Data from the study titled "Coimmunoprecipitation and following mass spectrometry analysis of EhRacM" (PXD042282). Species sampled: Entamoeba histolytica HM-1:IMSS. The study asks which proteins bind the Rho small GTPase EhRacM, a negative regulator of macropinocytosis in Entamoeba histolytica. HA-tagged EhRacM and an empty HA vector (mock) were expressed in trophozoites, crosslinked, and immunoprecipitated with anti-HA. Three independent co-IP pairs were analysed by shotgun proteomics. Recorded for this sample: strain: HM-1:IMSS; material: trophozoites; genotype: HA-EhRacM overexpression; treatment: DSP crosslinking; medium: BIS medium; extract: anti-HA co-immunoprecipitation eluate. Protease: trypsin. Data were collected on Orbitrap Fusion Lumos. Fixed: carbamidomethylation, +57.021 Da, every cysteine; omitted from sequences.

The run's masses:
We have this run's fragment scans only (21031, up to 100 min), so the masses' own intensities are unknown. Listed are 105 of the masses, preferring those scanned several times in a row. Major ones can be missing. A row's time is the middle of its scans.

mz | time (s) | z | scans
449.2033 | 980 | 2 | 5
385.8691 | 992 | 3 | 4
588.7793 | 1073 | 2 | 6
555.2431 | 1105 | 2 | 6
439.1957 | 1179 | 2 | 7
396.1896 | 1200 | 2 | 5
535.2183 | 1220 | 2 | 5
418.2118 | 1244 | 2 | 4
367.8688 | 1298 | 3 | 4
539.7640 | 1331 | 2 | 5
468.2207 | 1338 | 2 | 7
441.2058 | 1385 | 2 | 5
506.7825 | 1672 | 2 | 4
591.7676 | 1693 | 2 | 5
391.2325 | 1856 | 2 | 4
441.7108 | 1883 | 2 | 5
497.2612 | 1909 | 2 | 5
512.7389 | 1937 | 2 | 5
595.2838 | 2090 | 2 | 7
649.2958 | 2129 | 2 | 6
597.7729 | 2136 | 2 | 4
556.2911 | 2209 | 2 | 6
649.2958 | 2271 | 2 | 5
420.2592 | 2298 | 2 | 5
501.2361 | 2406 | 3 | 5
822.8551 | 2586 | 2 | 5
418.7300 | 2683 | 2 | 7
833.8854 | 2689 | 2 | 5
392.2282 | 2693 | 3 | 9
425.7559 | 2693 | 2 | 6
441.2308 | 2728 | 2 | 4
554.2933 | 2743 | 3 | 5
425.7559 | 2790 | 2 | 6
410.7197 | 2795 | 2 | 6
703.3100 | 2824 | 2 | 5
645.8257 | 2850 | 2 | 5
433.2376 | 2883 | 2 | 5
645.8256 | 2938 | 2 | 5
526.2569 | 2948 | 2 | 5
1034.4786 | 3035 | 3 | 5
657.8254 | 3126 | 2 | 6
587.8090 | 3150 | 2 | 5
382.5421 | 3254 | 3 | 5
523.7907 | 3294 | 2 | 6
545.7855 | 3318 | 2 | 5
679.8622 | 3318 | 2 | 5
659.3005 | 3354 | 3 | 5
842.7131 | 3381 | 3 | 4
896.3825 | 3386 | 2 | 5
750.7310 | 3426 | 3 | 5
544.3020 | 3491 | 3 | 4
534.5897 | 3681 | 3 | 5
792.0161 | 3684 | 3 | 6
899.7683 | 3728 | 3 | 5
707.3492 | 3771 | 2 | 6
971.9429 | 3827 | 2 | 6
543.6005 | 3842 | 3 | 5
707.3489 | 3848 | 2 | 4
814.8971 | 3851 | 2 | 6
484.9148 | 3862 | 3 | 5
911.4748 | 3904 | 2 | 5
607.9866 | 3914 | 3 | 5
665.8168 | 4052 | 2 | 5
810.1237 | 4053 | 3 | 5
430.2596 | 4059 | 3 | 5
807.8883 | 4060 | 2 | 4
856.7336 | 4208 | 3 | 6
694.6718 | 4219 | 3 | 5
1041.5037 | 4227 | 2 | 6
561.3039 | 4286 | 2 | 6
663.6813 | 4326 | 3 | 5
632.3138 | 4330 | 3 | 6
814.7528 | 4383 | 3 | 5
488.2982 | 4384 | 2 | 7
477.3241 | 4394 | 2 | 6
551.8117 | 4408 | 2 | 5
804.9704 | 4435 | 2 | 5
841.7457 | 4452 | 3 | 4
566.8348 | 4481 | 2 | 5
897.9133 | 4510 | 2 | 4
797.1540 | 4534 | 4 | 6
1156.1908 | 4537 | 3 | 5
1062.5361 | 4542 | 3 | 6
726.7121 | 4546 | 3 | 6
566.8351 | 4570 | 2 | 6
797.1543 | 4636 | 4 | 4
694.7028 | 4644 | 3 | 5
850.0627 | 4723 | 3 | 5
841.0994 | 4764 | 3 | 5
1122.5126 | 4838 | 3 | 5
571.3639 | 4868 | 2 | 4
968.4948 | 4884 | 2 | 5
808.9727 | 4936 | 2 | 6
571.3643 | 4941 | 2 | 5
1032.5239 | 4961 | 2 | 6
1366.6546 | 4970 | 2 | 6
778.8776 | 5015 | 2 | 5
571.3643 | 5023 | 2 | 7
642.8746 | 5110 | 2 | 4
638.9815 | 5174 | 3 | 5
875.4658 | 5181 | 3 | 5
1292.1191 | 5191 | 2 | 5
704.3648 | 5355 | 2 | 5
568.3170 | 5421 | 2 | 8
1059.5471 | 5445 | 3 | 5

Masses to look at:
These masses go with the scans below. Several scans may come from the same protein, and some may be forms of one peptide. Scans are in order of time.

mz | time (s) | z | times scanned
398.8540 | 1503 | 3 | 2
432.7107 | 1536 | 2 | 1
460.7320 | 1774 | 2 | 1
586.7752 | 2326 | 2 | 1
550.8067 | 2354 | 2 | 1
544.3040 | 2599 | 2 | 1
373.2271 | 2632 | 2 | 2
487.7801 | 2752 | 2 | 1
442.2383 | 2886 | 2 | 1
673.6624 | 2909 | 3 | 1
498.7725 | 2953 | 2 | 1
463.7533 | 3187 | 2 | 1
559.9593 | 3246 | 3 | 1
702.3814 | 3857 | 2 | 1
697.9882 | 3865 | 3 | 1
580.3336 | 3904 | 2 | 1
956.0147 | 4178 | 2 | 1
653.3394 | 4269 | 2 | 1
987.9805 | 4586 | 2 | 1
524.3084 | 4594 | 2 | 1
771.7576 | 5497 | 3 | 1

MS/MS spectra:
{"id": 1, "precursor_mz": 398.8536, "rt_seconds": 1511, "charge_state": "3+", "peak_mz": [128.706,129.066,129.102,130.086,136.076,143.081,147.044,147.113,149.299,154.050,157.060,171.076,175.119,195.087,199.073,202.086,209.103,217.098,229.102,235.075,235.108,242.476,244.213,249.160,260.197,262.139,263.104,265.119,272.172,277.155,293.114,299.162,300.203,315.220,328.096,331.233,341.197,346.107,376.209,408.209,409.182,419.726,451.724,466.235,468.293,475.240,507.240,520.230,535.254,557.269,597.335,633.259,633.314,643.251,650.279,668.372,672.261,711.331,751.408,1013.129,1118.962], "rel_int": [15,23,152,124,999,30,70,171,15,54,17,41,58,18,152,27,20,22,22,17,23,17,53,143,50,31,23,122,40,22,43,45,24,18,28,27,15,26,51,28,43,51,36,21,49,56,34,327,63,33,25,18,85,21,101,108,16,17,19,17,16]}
Ranking:
1. YESM(ox)AEHALK, confident, 99%
Protein: Uncharacterized protein (EHI_010010, C4M0R5)
Fragment ions: 129.102 -> y(1)-H2O, 130.086 -> y(1)-NH3, 136.076 -> Y immonium, 147.113 -> y(1), 209.103 -> HA internal, 235.075 -> SM(ox) internal, 260.197 -> y(2), 265.119 -> a(2), 293.114 -> b(2), 331.233 -> y(3), 376.209 -> y(7)-CH4SO^2, 408.209 -> y(7)^2, 409.182 -> AEHA internal, 419.726 -> y(8)-CH4SO^2, 451.724 -> y(8)^2, 468.293 -> y(4), 507.240 -> y(9)-H2O^2, 597.335 -> y(5), 668.372 -> y(6), 751.408 -> y(7)-CH4SO

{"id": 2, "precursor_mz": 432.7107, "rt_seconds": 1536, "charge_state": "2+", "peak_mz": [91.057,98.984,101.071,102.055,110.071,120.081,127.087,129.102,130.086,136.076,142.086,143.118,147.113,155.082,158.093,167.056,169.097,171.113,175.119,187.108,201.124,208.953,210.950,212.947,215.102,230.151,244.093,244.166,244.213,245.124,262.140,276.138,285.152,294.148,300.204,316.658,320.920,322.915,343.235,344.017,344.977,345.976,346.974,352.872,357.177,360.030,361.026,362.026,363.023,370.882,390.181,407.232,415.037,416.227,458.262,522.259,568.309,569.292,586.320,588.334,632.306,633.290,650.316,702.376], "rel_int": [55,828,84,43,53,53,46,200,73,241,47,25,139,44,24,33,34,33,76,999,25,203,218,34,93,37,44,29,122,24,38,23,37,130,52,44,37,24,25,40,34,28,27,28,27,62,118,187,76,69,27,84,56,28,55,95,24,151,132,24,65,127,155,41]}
Ranking:
1. DVQDIM(ox)K, confident, 99%
Protein: Uncharacterized protein (EHI_010010, C4M0R5)
Fragment ions: 101.071 -> Q immonium, 129.102 -> y(1)-H2O, 130.086 -> y(1)-NH3, 147.113 -> y(1), 187.108 -> a(2), 215.102 -> b(2), 230.151 -> y(2)-CH4SO, 276.138 -> y(2)-H2O, 294.148 -> y(2), 316.658 -> y(5)-H2O^2, 343.235 -> y(3)-CH4SO, 357.177 -> QDI internal, 407.232 -> y(3), 458.262 -> y(4)-CH4SO, 522.259 -> y(4), 586.320 -> y(5)-CH4SO, 632.306 -> y(5)-H2O, 633.290 -> y(5)-NH3, 650.316 -> y(5)

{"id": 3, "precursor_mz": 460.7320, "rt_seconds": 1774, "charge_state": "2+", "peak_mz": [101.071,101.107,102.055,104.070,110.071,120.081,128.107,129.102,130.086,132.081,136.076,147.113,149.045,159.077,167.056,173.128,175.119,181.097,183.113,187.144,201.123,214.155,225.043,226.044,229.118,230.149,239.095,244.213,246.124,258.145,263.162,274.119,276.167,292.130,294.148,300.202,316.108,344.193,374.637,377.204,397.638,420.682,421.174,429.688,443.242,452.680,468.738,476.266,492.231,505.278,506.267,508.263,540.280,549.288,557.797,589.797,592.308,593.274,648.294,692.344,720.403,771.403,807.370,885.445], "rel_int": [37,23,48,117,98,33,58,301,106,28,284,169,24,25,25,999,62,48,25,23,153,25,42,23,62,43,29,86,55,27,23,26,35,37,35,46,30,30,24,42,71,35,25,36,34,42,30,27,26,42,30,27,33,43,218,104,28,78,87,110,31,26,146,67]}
Ranking:
1. IDVTDTEK, confident, 99%
Protein: Uncharacterized protein (EHI_010010, C4M0R5)
Fragment ions: 101.107 -> K immonium, 102.055 -> E immonium, 129.102 -> y(1)-H2O, 130.086 -> y(1)-NH3, 147.113 -> y(1), 201.123 -> a(2), 229.118 -> b(2), 258.145 -> y(2)-H2O, 377.204 -> y(3), 492.231 -> y(4), 593.274 -> y(5), 692.344 -> y(6), 807.370 -> y(7)

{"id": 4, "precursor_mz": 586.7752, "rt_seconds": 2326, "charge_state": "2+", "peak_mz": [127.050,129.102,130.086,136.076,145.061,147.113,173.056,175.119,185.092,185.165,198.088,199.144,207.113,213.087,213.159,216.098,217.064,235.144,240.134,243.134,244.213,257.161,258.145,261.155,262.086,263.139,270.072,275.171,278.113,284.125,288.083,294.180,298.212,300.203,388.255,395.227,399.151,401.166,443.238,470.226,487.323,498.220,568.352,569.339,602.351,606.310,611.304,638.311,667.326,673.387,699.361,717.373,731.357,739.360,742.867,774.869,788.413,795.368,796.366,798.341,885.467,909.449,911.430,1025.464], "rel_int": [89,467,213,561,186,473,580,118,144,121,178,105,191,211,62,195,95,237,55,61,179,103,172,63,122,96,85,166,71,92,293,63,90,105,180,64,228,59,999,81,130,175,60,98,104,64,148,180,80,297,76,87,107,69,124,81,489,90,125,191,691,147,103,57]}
Ranking:
1. DGDPDADVLQK, confident, 99%
Protein: Uncharacterized protein (EHI_010010, C4M0R5)
Fragment ions: 129.102 -> y(1)-H2O, 130.086 -> y(1)-NH3, 145.061 -> a(2), 147.113 -> y(1), 173.056 -> b(2), 185.092 -> DP-CO internal, 185.165 -> VL-CO internal, 213.087 -> DP internal, 213.159 -> VL internal, 257.161 -> y(2)-H2O, 258.145 -> y(2)-NH3, 270.072 -> b(3)-H2O, 275.171 -> y(2), 284.125 -> PDA internal, 288.083 -> b(3), 388.255 -> y(3), 399.151 -> DPDA internal, 401.166 -> DADV internal, 443.238 -> y(8)^2, 487.323 -> y(4), 498.220 -> PDADV internal, 602.351 -> y(5), 611.304 -> PDADVL internal, 673.387 -> y(6), 788.413 -> y(7), 885.467 -> y(8)

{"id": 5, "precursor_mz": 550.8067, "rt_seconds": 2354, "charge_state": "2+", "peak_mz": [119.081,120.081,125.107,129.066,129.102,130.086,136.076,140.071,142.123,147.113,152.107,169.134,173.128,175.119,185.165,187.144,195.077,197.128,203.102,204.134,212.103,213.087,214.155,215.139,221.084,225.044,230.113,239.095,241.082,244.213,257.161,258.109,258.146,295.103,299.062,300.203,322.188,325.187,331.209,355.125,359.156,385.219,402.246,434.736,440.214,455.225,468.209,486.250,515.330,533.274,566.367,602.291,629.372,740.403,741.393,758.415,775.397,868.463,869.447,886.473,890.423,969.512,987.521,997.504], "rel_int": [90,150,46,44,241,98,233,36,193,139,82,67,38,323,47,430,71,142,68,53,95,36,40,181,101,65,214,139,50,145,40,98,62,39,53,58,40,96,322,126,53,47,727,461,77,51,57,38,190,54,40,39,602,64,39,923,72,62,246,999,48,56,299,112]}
Ranking:
1. LTQENIAGVR, confident, 99%
Protein: V-type ATPase, D subunit, putative (EHI_056390, C4M6Y9)
Fragment ions: 129.066 -> AG internal, 175.119 -> y(1), 187.144 -> a(2), 197.128 -> b(2)-H2O, 212.103 -> TQ-H2O internal, 215.139 -> b(2), 230.113 -> TQ internal, 257.161 -> y(2)-NH3, 258.109 -> QE internal, 325.187 -> b(3)-H2O, 331.209 -> y(3), 359.156 -> TQE internal, 385.219 -> y(4)-NH3, 402.246 -> y(4), 434.736 -> y(8)-H2O^2, 515.330 -> y(5), 629.372 -> y(6), 740.403 -> y(7)-H2O, 741.393 -> y(7)-NH3, 758.415 -> y(7), 868.463 -> y(8)-H2O, 869.447 -> y(8)-NH3, 886.473 -> y(8), 969.512 -> y(9)-H2O, 987.521 -> y(9)

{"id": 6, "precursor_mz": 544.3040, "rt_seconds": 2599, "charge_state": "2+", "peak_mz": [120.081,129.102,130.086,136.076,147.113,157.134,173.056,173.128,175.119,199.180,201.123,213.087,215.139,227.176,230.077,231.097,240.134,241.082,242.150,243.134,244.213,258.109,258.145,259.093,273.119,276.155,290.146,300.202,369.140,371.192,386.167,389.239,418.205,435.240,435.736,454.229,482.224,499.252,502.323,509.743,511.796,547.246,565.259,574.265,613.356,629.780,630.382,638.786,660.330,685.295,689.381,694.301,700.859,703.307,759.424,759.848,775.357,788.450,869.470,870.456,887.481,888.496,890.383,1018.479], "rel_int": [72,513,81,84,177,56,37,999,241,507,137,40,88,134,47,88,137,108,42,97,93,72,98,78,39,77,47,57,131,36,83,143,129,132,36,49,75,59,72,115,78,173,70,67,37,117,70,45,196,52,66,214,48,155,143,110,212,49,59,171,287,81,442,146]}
Ranking:
1. SIQEQIIEK, confident, 99%
Protein: Uncharacterized protein (EHI_010010, C4M0R5)
Fragment ions: 129.102 -> y(1)-H2O, 130.086 -> y(1)-NH3, 147.113 -> y(1), 173.128 -> a(2), 201.123 -> b(2), 258.145 -> y(2)-H2O, 276.155 -> y(2), 371.192 -> IQE internal, 386.167 -> QEQ internal, 389.239 -> y(3), 435.240 -> y(7)-H2O^2, 435.736 -> y(7)-NH3^2, 499.252 -> IQEQ internal, 502.323 -> y(4), 613.356 -> y(5)-NH3, 630.382 -> y(5), 759.424 -> y(6), 869.470 -> y(7)-H2O, 870.456 -> y(7)-NH3, 887.481 -> y(7)
Probable co-eluting peptide: LLEEEKDDLEQDR (3+, m/z 544.60): 175.119 -> y(1), 227.176 -> b(2), 290.146 -> y(2), 418.205 -> y(3), 547.246 -> y(4), 660.330 -> y(5), 775.357 -> y(6), 890.383 -> y(7), 1018.479 -> y(8)

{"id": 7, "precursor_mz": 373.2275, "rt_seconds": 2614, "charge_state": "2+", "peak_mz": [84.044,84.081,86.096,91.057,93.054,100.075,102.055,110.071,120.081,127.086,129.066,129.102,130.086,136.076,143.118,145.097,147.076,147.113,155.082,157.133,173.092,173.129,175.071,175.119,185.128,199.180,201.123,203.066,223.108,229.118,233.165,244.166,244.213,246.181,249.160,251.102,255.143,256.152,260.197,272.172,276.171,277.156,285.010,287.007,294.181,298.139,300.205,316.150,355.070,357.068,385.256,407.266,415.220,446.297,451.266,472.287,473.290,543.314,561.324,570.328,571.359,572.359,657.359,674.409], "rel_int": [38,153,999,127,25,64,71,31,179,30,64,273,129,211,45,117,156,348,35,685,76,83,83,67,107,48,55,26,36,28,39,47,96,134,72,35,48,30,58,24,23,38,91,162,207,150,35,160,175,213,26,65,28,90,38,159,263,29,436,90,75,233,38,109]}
Ranking:
1. ALDSLVK, confident, 98%
Protein: V-type ATPase, D subunit, putative (EHI_056390, C4M6Y9)
Fragment ions: 84.081 -> K-NH3 immonium, 86.096 -> L/I immonium, 129.102 -> y(1)-H2O, 130.086 -> y(1)-NH3, 147.113 -> y(1), 157.133 -> a(2), 185.128 -> b(2), 246.181 -> y(2), 298.139 -> LDS-H2O internal, 316.150 -> LDS internal, 415.220 -> DSLV internal, 446.297 -> y(4), 543.314 -> y(5)-H2O, 561.324 -> y(5), 674.409 -> y(6)

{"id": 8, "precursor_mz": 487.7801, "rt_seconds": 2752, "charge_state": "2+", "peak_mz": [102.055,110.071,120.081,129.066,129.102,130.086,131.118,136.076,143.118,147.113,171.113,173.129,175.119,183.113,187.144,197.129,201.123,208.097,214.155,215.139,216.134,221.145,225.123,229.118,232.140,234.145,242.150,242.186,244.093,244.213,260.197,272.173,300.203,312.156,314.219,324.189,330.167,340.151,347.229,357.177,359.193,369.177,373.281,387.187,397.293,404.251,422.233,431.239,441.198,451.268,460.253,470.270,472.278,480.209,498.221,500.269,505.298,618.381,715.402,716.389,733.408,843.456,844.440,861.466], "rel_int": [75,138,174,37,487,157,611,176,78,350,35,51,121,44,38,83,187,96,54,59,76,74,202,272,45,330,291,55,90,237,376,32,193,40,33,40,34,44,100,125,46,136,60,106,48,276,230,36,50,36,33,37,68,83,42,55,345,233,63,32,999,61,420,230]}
Ranking:
1. LQDLTGLSK, confident, 99%
Protein: V-type ATPase, D subunit, putative (EHI_056390, C4M6Y9)
Fragment ions: 129.102 -> y(1)-H2O, 130.086 -> y(1)-NH3, 143.118 -> GL-CO internal, 147.113 -> y(1), 171.113 -> GL internal, 173.129 -> LS-CO internal, 183.113 -> LS-H2O internal, 187.144 -> LT-CO internal, 197.129 -> LT-H2O internal, 201.123 -> LS internal, 214.155 -> a(2), 215.139 -> LT internal, 216.134 -> y(2)-H2O, 225.123 -> b(2)-NH3, 229.118 -> DL internal, 234.145 -> y(2), 242.150 -> b(2), 244.093 -> QD internal, 312.156 -> DLT-H2O internal, 330.167 -> DLT internal, 340.151 -> b(3)-NH3, 347.229 -> y(3), 357.177 -> b(3), 359.193 -> TGLS internal, 387.187 -> DLTG internal, 404.251 -> y(4), 422.233 -> y(8)-H2O^2, 431.239 -> y(8)^2, 505.298 -> y(5), 618.381 -> y(6), 715.402 -> y(7)-H2O, 716.389 -> y(7)-NH3, 733.408 -> y(7), 843.456 -> y(8)-H2O, 844.440 -> y(8)-NH3, 861.466 -> y(8)

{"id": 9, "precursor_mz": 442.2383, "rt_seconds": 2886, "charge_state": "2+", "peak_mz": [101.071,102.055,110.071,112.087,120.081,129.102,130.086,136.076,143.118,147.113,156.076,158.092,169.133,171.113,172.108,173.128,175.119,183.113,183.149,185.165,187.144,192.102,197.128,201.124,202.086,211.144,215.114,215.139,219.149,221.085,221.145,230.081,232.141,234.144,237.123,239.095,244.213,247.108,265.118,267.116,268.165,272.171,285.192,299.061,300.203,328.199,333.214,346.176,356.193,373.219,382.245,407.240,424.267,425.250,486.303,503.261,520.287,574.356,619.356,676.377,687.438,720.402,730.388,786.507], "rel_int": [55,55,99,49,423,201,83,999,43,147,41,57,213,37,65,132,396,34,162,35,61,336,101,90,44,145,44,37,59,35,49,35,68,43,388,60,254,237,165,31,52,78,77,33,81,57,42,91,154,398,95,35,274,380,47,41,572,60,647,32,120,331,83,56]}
Ranking:
1. YTVFPTR, confident, 99%
Protein: V-type ATPase, D subunit, putative (EHI_056390, C4M6Y9)
Fragment ions: 112.087 -> R-NH3 immonium, 120.081 -> F immonium, 136.076 -> Y immonium, 158.092 -> y(1)-NH3, 173.128 -> TV-CO internal, 175.119 -> y(1), 183.113 -> TV-H2O internal, 201.124 -> TV internal, 237.123 -> a(2), 247.108 -> b(2)-H2O, 265.118 -> b(2), 346.176 -> b(3)-H2O, 356.193 -> y(3)-NH3, 373.219 -> y(3), 503.261 -> y(4)-NH3, 520.287 -> y(4), 619.356 -> y(5), 720.402 -> y(6)

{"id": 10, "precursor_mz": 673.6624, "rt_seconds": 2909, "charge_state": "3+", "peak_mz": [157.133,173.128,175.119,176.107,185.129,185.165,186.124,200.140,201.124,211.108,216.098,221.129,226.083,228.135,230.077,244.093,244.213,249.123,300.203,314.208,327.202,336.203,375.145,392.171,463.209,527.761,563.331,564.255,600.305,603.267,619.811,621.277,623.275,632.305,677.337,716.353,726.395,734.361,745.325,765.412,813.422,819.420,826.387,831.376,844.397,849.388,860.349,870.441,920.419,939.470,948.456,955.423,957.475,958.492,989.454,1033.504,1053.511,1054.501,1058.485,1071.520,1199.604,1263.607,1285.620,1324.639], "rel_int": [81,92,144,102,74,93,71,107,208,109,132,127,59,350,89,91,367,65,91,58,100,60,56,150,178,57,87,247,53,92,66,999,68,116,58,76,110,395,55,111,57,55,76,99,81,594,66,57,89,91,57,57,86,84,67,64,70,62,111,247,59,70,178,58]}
Ranking:
1. VQVVHYSGSNVDLGTACGR, confident, 99%
Protein: 60S ribosomal protein L30, putative (EHI_192800, C4M919)
Fragment ions: 175.119 -> y(1), 200.140 -> a(2), 211.108 -> b(2)-NH3, 228.135 -> b(2), 327.202 -> b(3), 336.203 -> VVH internal, 375.145 -> y(3)-NH3, 392.171 -> y(3), 463.209 -> y(4), 563.331 -> b(5), 564.255 -> y(5), 603.267 -> y(6)-H2O, 621.277 -> y(6), 716.353 -> y(7)-H2O, 726.395 -> b(6), 734.361 -> y(7), 813.422 -> b(7), 831.376 -> y(8)-H2O, 849.388 -> y(8), 870.441 -> b(8), 939.470 -> b(9)-H2O, 948.456 -> y(9), 957.475 -> b(9), 1053.511 -> b(10)-H2O, 1054.501 -> b(10)-NH3, 1071.520 -> b(10), 1285.620 -> b(12)
Probable co-eluting peptide: TVIIDQPYGNAR (2+, m/z 673.86): 201.124 -> b(2), 314.208 -> b(3), 677.337 -> y(6), 920.419 -> y(8), 1033.504 -> y(9)

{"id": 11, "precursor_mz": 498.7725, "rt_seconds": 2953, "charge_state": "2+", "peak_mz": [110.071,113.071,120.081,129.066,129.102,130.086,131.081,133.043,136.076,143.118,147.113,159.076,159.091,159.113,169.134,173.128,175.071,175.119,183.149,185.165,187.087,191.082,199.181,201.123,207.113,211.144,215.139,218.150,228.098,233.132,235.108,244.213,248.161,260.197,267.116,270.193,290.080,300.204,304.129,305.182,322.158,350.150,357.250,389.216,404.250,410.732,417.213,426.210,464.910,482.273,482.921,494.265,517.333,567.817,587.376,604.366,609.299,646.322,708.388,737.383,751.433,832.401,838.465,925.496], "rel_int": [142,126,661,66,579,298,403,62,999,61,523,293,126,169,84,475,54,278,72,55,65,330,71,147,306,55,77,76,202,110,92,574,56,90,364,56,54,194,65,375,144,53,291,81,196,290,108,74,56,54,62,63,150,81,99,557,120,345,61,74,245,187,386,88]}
Ranking:
1. ASSFSLVSAK, confident, 99%
Protein: V-type ATPase, D subunit, putative (EHI_056390, C4M6Y9)
Fragment ions: 120.081 -> F immonium, 129.102 -> y(1)-H2O, 130.086 -> y(1)-NH3, 131.081 -> a(2), 147.113 -> y(1), 159.076 -> b(2), 201.123 -> y(2)-NH3, 218.150 -> y(2), 228.098 -> b(3)-H2O, 305.182 -> y(3), 404.250 -> y(4), 410.732 -> y(8)-H2O^2, 517.333 -> y(5), 604.366 -> y(6), 751.433 -> y(7), 838.465 -> y(8), 925.496 -> y(9)

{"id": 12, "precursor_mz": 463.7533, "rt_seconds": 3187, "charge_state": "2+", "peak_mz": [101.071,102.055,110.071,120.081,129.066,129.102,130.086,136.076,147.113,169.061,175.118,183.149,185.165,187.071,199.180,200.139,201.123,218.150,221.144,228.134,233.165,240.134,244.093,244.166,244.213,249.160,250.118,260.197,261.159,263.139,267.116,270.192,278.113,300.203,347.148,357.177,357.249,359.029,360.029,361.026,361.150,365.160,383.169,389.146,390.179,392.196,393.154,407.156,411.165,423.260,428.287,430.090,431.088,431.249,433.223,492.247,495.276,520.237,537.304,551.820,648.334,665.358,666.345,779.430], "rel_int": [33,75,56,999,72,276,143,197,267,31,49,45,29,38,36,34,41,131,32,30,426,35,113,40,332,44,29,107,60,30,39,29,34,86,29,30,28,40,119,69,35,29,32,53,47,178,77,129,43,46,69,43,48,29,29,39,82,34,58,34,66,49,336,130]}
Ranking:
1. FIENYIK, confident, 99%
Protein: Uncharacterized protein (EHI_010010, C4M0R5)
Fragment ions: 102.055 -> E immonium, 120.081 -> F immonium, 129.102 -> y(1)-H2O, 130.086 -> y(1)-NH3, 136.076 -> Y immonium, 147.113 -> y(1), 233.165 -> a(2), 244.093 -> EN internal, 250.118 -> NY-CO internal, 260.197 -> y(2), 261.159 -> b(2), 278.113 -> NY internal, 357.177 -> IEN internal, 389.146 -> ENY-H2O internal, 407.156 -> ENY internal, 423.260 -> y(3), 520.237 -> IENY internal, 537.304 -> y(4), 648.334 -> y(5)-H2O, 666.345 -> y(5), 779.430 -> y(6)

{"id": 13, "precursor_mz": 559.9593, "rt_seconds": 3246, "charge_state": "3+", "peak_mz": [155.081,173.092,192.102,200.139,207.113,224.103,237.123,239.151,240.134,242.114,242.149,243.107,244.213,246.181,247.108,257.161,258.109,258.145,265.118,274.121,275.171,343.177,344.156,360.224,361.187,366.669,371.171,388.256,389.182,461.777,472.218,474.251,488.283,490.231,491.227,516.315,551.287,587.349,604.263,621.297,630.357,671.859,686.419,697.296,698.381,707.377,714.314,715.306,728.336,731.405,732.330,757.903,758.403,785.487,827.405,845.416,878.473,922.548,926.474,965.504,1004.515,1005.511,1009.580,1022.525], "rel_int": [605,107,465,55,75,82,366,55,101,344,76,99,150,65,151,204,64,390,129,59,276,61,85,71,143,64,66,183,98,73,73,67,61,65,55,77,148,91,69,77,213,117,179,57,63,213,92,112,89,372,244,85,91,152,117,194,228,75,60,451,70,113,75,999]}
Ranking:
1. YTAGEFSHVVVQNVK, confident, 99%
Protein: V-type ATPase, D subunit, putative (EHI_056390, C4M6Y9)
Fragment ions: 237.123 -> a(2), 246.181 -> y(2), 247.108 -> b(2)-H2O, 265.118 -> b(2), 360.224 -> y(3), 461.777 -> y(8)^2, 488.283 -> y(4), 587.349 -> y(5), 671.859 -> y(12)^2, 686.419 -> y(6), 707.377 -> y(13)^2, 757.903 -> y(14)^2, 758.403 -> y(14)^2+i, 785.487 -> y(7), 922.548 -> y(8), 1009.580 -> y(9)

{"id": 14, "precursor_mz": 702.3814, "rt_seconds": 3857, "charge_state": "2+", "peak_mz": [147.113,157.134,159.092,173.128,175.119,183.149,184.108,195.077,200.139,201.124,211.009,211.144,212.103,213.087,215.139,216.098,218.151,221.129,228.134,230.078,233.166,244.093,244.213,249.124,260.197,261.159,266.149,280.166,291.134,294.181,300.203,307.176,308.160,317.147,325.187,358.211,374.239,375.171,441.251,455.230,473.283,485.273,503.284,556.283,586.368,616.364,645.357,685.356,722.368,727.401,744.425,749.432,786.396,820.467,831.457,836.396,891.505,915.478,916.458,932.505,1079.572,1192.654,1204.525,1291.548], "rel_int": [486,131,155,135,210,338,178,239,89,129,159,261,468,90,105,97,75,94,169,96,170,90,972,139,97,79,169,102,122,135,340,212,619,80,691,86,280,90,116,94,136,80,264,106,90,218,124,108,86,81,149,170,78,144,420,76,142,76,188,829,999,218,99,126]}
Ranking:
1. NPLFTSQIENIK, confident, 99%
Protein: Trafficking protein particle complex subunit (EHI_197660, C4M8J9)
Fragment ions: 147.113 -> y(1), 183.149 -> PL-CO internal, 184.108 -> a(2), 195.077 -> b(2)-NH3, 200.139 -> NI-CO internal, 211.144 -> PL internal, 212.103 -> b(2), 216.098 -> SQ internal, 221.129 -> FT-CO internal, 228.134 -> NI internal, 233.166 -> LF-CO internal, 244.093 -> EN internal, 249.124 -> FT internal, 260.197 -> y(2), 261.159 -> LF internal, 307.176 -> b(3)-H2O, 308.160 -> b(3)-NH3, 317.147 -> TSQ internal, 325.187 -> b(3), 358.211 -> PLF internal, 374.239 -> y(3), 455.230 -> b(4)-NH3, 485.273 -> y(4)-H2O, 503.284 -> y(4), 616.364 -> y(5), 645.357 -> y(11)^2, 727.401 -> y(6)-NH3, 744.425 -> y(6), 831.457 -> y(7), 915.478 -> y(8)-NH3, 932.505 -> y(8), 1079.572 -> y(9), 1192.654 -> y(10)

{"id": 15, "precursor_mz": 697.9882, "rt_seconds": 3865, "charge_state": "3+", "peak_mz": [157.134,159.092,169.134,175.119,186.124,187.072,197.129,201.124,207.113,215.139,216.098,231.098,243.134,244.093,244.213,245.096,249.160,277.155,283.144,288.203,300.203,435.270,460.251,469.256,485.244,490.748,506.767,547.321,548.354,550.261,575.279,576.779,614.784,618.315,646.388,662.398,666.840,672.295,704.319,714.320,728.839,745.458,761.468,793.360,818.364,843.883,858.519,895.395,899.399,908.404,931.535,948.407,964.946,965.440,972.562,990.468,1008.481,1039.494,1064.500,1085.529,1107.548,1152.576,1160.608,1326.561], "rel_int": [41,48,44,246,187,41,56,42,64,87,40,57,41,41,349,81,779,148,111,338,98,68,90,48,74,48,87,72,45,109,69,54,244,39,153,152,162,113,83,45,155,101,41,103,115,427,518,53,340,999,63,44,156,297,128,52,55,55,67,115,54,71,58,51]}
Ranking:
1. YIETELDESEREEFFR, confident, 99%
Protein: V-type ATPase, D subunit, putative (EHI_056390, C4M6Y9)
Fragment ions: 175.119 -> y(1), 215.139 -> IE-CO internal, 231.098 -> ET internal, 243.134 -> IE internal, 249.160 -> a(2), 277.155 -> b(2), 469.256 -> y(3), 550.261 -> y(8)^2, 614.784 -> y(9)^2, 672.295 -> y(10)^2, 728.839 -> y(11)^2, 793.360 -> y(12)^2, 843.883 -> y(13)^2, 899.399 -> y(14)-H2O^2, 908.404 -> y(14)^2, 964.946 -> y(15)^2, 965.440 -> y(15)^2+i, 1326.561 -> y(10)-NH3

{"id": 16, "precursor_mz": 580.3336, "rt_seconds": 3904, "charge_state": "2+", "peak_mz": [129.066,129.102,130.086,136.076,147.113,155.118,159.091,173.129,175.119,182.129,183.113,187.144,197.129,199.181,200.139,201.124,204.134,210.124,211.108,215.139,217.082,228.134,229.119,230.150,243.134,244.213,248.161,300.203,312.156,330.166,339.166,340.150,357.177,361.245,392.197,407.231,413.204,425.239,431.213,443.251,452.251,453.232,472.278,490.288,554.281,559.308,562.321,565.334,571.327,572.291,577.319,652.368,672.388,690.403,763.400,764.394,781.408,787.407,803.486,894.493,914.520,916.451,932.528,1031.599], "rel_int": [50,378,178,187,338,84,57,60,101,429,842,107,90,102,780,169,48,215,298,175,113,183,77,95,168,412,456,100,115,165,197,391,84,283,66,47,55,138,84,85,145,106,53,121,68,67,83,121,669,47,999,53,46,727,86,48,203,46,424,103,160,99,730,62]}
Ranking:
1. QVELISELTK, confident, 99%
Protein: Uncharacterized protein (EHI_010010, C4M0R5)
Fragment ions: 129.102 -> y(1)-H2O, 130.086 -> y(1)-NH3, 147.113 -> y(1), 173.129 -> IS-CO internal, 183.113 -> IS-H2O internal, 187.144 -> LT-CO internal, 197.129 -> LT-H2O internal, 200.139 -> a(2), 201.124 -> IS internal, 210.124 -> b(2)-H2O, 211.108 -> b(2)-NH3, 215.139 -> LT internal, 217.082 -> SE internal, 228.134 -> b(2), 229.119 -> VE internal, 230.150 -> y(2)-H2O, 243.134 -> EL internal, 248.161 -> y(2), 312.156 -> ISE-H2O internal, 330.166 -> ISE internal, 339.166 -> b(3)-H2O, 340.150 -> b(3)-NH3, 357.177 -> b(3), 361.245 -> y(3), 431.213 -> SELT internal, 443.251 -> ELIS internal, 452.251 -> b(4)-H2O, 453.232 -> b(4)-NH3, 472.278 -> y(4)-H2O, 490.288 -> y(4), 559.308 -> y(5)-H2O, 565.334 -> b(5)-H2O, 571.327 -> precursor-H2O^2, 577.319 -> y(5), 652.368 -> b(6)-H2O, 672.388 -> y(6)-H2O, 690.403 -> y(6), 781.408 -> b(7)-H2O, 803.486 -> y(7), 894.493 -> b(8)-H2O, 914.520 -> y(8)-H2O, 932.528 -> y(8), 1031.599 -> y(9)

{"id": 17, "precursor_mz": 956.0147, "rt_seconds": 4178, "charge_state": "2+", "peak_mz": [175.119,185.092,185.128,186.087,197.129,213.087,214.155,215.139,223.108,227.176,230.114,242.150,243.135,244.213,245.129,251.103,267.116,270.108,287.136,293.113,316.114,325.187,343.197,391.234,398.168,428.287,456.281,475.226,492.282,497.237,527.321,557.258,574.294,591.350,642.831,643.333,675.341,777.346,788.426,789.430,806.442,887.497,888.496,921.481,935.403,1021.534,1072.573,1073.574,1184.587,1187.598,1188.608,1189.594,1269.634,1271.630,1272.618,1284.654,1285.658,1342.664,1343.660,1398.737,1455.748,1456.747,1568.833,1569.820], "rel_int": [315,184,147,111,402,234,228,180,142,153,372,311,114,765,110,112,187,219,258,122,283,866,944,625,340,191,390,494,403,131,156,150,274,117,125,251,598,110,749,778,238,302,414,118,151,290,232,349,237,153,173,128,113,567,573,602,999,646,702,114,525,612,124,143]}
Ranking:
1. LTQILASYTNSQVTPFK, confident, 99%
Protein: Uncharacterized protein (EHI_010010, C4M0R5)
Fragment ions: 197.129 -> b(2)-H2O, 215.139 -> b(2), 325.187 -> b(3)-H2O, 343.197 -> b(3), 391.234 -> y(3), 428.287 -> a(4), 456.281 -> b(4), 492.282 -> y(4), 591.350 -> y(5), 788.426 -> y(7)-H2O, 806.442 -> y(7), 1021.534 -> y(9), 1184.587 -> y(10), 1271.630 -> y(11), 1342.664 -> y(12), 1343.660 -> y(12)+i, 1455.748 -> y(13), 1456.747 -> y(13)+i, 1568.833 -> y(14)

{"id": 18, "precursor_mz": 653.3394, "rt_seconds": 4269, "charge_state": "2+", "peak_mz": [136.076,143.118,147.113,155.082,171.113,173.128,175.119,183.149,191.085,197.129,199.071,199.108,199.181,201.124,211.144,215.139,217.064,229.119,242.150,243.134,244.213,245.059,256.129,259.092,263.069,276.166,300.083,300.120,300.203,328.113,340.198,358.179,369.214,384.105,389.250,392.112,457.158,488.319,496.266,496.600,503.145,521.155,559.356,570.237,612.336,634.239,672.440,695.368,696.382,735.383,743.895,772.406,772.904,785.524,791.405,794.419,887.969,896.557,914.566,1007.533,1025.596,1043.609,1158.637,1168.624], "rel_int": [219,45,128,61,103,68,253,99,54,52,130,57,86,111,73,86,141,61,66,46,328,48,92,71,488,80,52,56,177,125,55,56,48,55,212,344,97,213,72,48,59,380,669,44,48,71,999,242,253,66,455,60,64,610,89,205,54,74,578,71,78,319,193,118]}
Ranking:
1. M(ox)DEEIIAVLTR, confident, 99%
Protein: Uncharacterized protein (EHI_010010, C4M0R5)
Fragment ions: 143.118 -> AV-CO internal, 171.113 -> AV internal, 175.119 -> y(1), 197.129 -> LT-H2O internal, 199.071 -> b(2)-CH4SO, 215.139 -> LT internal, 243.134 -> EI internal, 245.059 -> b(2)-H2O, 259.092 -> EE internal, 263.069 -> b(2), 276.166 -> y(2), 328.113 -> b(3)-CH4SO, 389.250 -> y(3), 392.112 -> b(3), 457.158 -> b(4)-CH4SO, 488.319 -> y(4), 503.145 -> b(4)-H2O, 521.155 -> b(4), 559.356 -> y(5), 570.237 -> b(5)-CH4SO, 634.239 -> b(5), 672.440 -> y(6), 785.524 -> y(7), 896.557 -> y(8)-H2O, 914.566 -> y(8), 1025.596 -> y(9)-H2O, 1043.609 -> y(9), 1158.637 -> y(10)

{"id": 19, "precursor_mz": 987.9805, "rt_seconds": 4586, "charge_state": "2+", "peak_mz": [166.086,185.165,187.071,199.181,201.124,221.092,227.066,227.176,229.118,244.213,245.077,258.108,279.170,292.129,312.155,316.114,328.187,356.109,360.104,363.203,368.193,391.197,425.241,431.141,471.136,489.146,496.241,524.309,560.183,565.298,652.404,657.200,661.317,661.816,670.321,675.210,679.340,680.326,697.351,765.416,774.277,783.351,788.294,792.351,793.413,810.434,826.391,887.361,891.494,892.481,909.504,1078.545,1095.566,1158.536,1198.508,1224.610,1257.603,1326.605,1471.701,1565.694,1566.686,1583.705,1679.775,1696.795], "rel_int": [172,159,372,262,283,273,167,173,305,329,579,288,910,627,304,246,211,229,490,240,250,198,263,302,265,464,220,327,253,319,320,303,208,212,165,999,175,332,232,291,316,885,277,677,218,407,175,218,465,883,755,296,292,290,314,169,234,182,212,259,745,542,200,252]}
Ranking:
1. QEKPVDLVGEEDEDIIF, confident, 99%
Protein: V-type ATPase, D subunit, putative (EHI_056390, C4M6Y9)
Fragment ions: 166.086 -> y(1), 187.071 -> GE internal, 199.181 -> II-CO internal, 201.124 -> DL-CO internal, 227.066 -> ED-H2O internal, 227.176 -> II internal, 229.118 -> DL internal, 245.077 -> ED internal, 258.108 -> b(2), 279.170 -> y(2), 312.155 -> PVD internal, 316.114 -> GEE internal, 328.187 -> VDL internal, 360.104 -> DED internal, 368.193 -> b(3)-H2O, 425.241 -> PVDL internal, 431.141 -> GEED internal, 489.146 -> EDED internal, 524.309 -> PVDLV internal, 565.298 -> b(5)-NH3, 661.317 -> b(12)-H2O^2, 661.816 -> b(12)-H2O^2+i, 670.321 -> b(12)^2, 679.340 -> b(6)-H2O, 680.326 -> b(6)-NH3, 697.351 -> b(6), 783.351 -> b(14)-H2O^2, 792.351 -> b(14)^2, 793.413 -> b(7)-NH3, 810.434 -> b(7), 891.494 -> b(8)-H2O, 892.481 -> b(8)-NH3, 909.504 -> b(8), 1078.545 -> b(10)-NH3, 1095.566 -> b(10), 1224.610 -> b(11), 1565.694 -> b(14)-H2O, 1566.686 -> b(14)-NH3, 1583.705 -> b(14), 1679.775 -> b(15)-NH3, 1696.795 -> b(15)

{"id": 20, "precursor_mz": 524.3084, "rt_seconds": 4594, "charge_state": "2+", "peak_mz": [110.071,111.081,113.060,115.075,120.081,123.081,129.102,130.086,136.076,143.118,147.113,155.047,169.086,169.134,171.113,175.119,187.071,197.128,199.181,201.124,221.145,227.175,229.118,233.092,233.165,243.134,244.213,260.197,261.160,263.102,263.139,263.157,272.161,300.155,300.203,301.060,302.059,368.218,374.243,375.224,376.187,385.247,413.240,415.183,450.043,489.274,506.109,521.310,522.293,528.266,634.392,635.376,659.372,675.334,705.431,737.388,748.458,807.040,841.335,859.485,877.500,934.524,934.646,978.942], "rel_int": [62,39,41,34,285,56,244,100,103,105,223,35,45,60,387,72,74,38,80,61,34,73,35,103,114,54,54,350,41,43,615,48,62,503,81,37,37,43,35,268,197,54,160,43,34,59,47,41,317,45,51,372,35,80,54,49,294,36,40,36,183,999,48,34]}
Ranking:
1. IGELLFDLK, confident, 99%
Protein: Interaptin, putative (EHI_148910, C4LT58)
Fragment ions: 120.081 -> F immonium, 129.102 -> y(1)-H2O, 130.086 -> y(1)-NH3, 143.118 -> a(2), 147.113 -> y(1), 171.113 -> b(2), 187.071 -> GE internal, 199.181 -> LL-CO internal, 201.124 -> DL-CO internal, 227.175 -> LL internal, 229.118 -> DL internal, 233.165 -> LF-CO internal, 243.134 -> EL internal, 260.197 -> y(2), 261.160 -> LF internal, 263.102 -> FD internal, 272.161 -> a(3), 300.155 -> b(3), 374.243 -> LLF internal, 375.224 -> y(3), 376.187 -> LFD internal, 385.247 -> a(4), 413.240 -> b(4), 489.274 -> LLFD internal, 522.293 -> y(4), 635.376 -> y(5), 748.458 -> y(6), 859.485 -> y(7)-H2O, 877.500 -> y(7), 934.524 -> y(8)

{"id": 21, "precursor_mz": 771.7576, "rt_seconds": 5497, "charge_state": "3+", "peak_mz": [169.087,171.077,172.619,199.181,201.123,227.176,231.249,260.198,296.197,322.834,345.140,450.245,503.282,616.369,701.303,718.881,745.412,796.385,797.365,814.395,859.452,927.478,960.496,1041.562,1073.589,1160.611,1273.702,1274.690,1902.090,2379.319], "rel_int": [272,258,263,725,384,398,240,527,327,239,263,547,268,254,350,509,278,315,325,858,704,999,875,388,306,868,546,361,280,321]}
Ranking:
1. LLSEEQNIIISLTNEINELK, confident, 99%
Protein: Uncharacterized protein (EHI_010010, C4M0R5)
Fragment ions: 199.181 -> a(2), 201.123 -> LS internal, 227.176 -> b(2), 260.198 -> y(2), 296.197 -> b(3)-H2O, 345.140 -> TNE internal, 503.282 -> y(4), 616.369 -> y(5), 745.412 -> y(6), 796.385 -> b(7)-H2O, 797.365 -> b(7)-NH3, 814.395 -> b(7), 859.452 -> y(7), 927.478 -> b(8), 960.496 -> y(8), 1073.589 -> y(9), 1160.611 -> y(10), 1273.702 -> y(11)

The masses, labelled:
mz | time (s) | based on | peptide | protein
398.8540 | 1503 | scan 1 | YESM(ox)AEHALK | Uncharacterized protein (C4M0R5)
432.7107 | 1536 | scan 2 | DVQDIM(ox)K | Uncharacterized protein (C4M0R5)
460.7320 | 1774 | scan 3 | IDVTDTEK | Uncharacterized protein (C4M0R5)
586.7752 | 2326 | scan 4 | DGDPDADVLQK | Uncharacterized protein (C4M0R5)
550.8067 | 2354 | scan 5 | LTQENIAGVR | V-type ATPase, D subunit, putative (C4M6Y9)
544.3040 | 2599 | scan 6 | SIQEQIIEK | Uncharacterized protein (C4M0R5)
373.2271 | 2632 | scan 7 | ALDSLVK | V-type ATPase, D subunit, putative (C4M6Y9)
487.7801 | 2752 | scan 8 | LQDLTGLSK | V-type ATPase, D subunit, putative (C4M6Y9)
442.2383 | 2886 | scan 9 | YTVFPTR | V-type ATPase, D subunit, putative (C4M6Y9)
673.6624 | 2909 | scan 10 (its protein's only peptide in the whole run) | VQVVHYSGSNVDLGTACGR | 60S ribosomal protein L30, putative (C4M919) (rests on one peptide)
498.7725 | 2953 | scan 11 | ASSFSLVSAK | V-type ATPase, D subunit, putative (C4M6Y9)
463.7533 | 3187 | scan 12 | FIENYIK | Uncharacterized protein (C4M0R5)
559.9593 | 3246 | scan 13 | YTAGEFSHVVVQNVK | V-type ATPase, D subunit, putative (C4M6Y9)
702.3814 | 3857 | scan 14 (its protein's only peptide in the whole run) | NPLFTSQIENIK | Trafficking protein particle complex subunit (C4M8J9) (rests on one peptide)
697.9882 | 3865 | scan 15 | YIETELDESEREEFFR | V-type ATPase, D subunit, putative (C4M6Y9)
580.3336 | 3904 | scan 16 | QVELISELTK | Uncharacterized protein (C4M0R5)
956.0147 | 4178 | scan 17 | LTQILASYTNSQVTPFK | Uncharacterized protein (C4M0R5)
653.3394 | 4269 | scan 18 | M(ox)DEEIIAVLTR | Uncharacterized protein (C4M0R5)
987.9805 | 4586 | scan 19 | QEKPVDLVGEEDEDIIF | V-type ATPase, D subunit, putative (C4M6Y9)
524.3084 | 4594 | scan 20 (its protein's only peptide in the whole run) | IGELLFDLK | Interaptin, putative (C4LT58) (rests on one peptide)
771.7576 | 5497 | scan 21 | LLSEEQNIIISLTNEINELK | Uncharacterized protein (C4M0R5)

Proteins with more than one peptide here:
- Scans 1, 2, 3, 4, 6, 12, 16, 17, 18 and 21: 10 peptides of Uncharacterized protein (EHI_010010, C4M0R5). These scans cover residues 10-26, 40-46, 156-165, 169-216, 224-231 and 265-284 of its 300 residues.
- Scans 5, 7, 8, 9, 11, 13, 15 and 19: 8 peptides of V-type ATPase, D subunit, putative (EHI_056390, C4M6Y9). These scans cover residues 6-12, 63-87, 95-104, 117-125, 140-146, 185-200 and 237-253 of its 253 residues.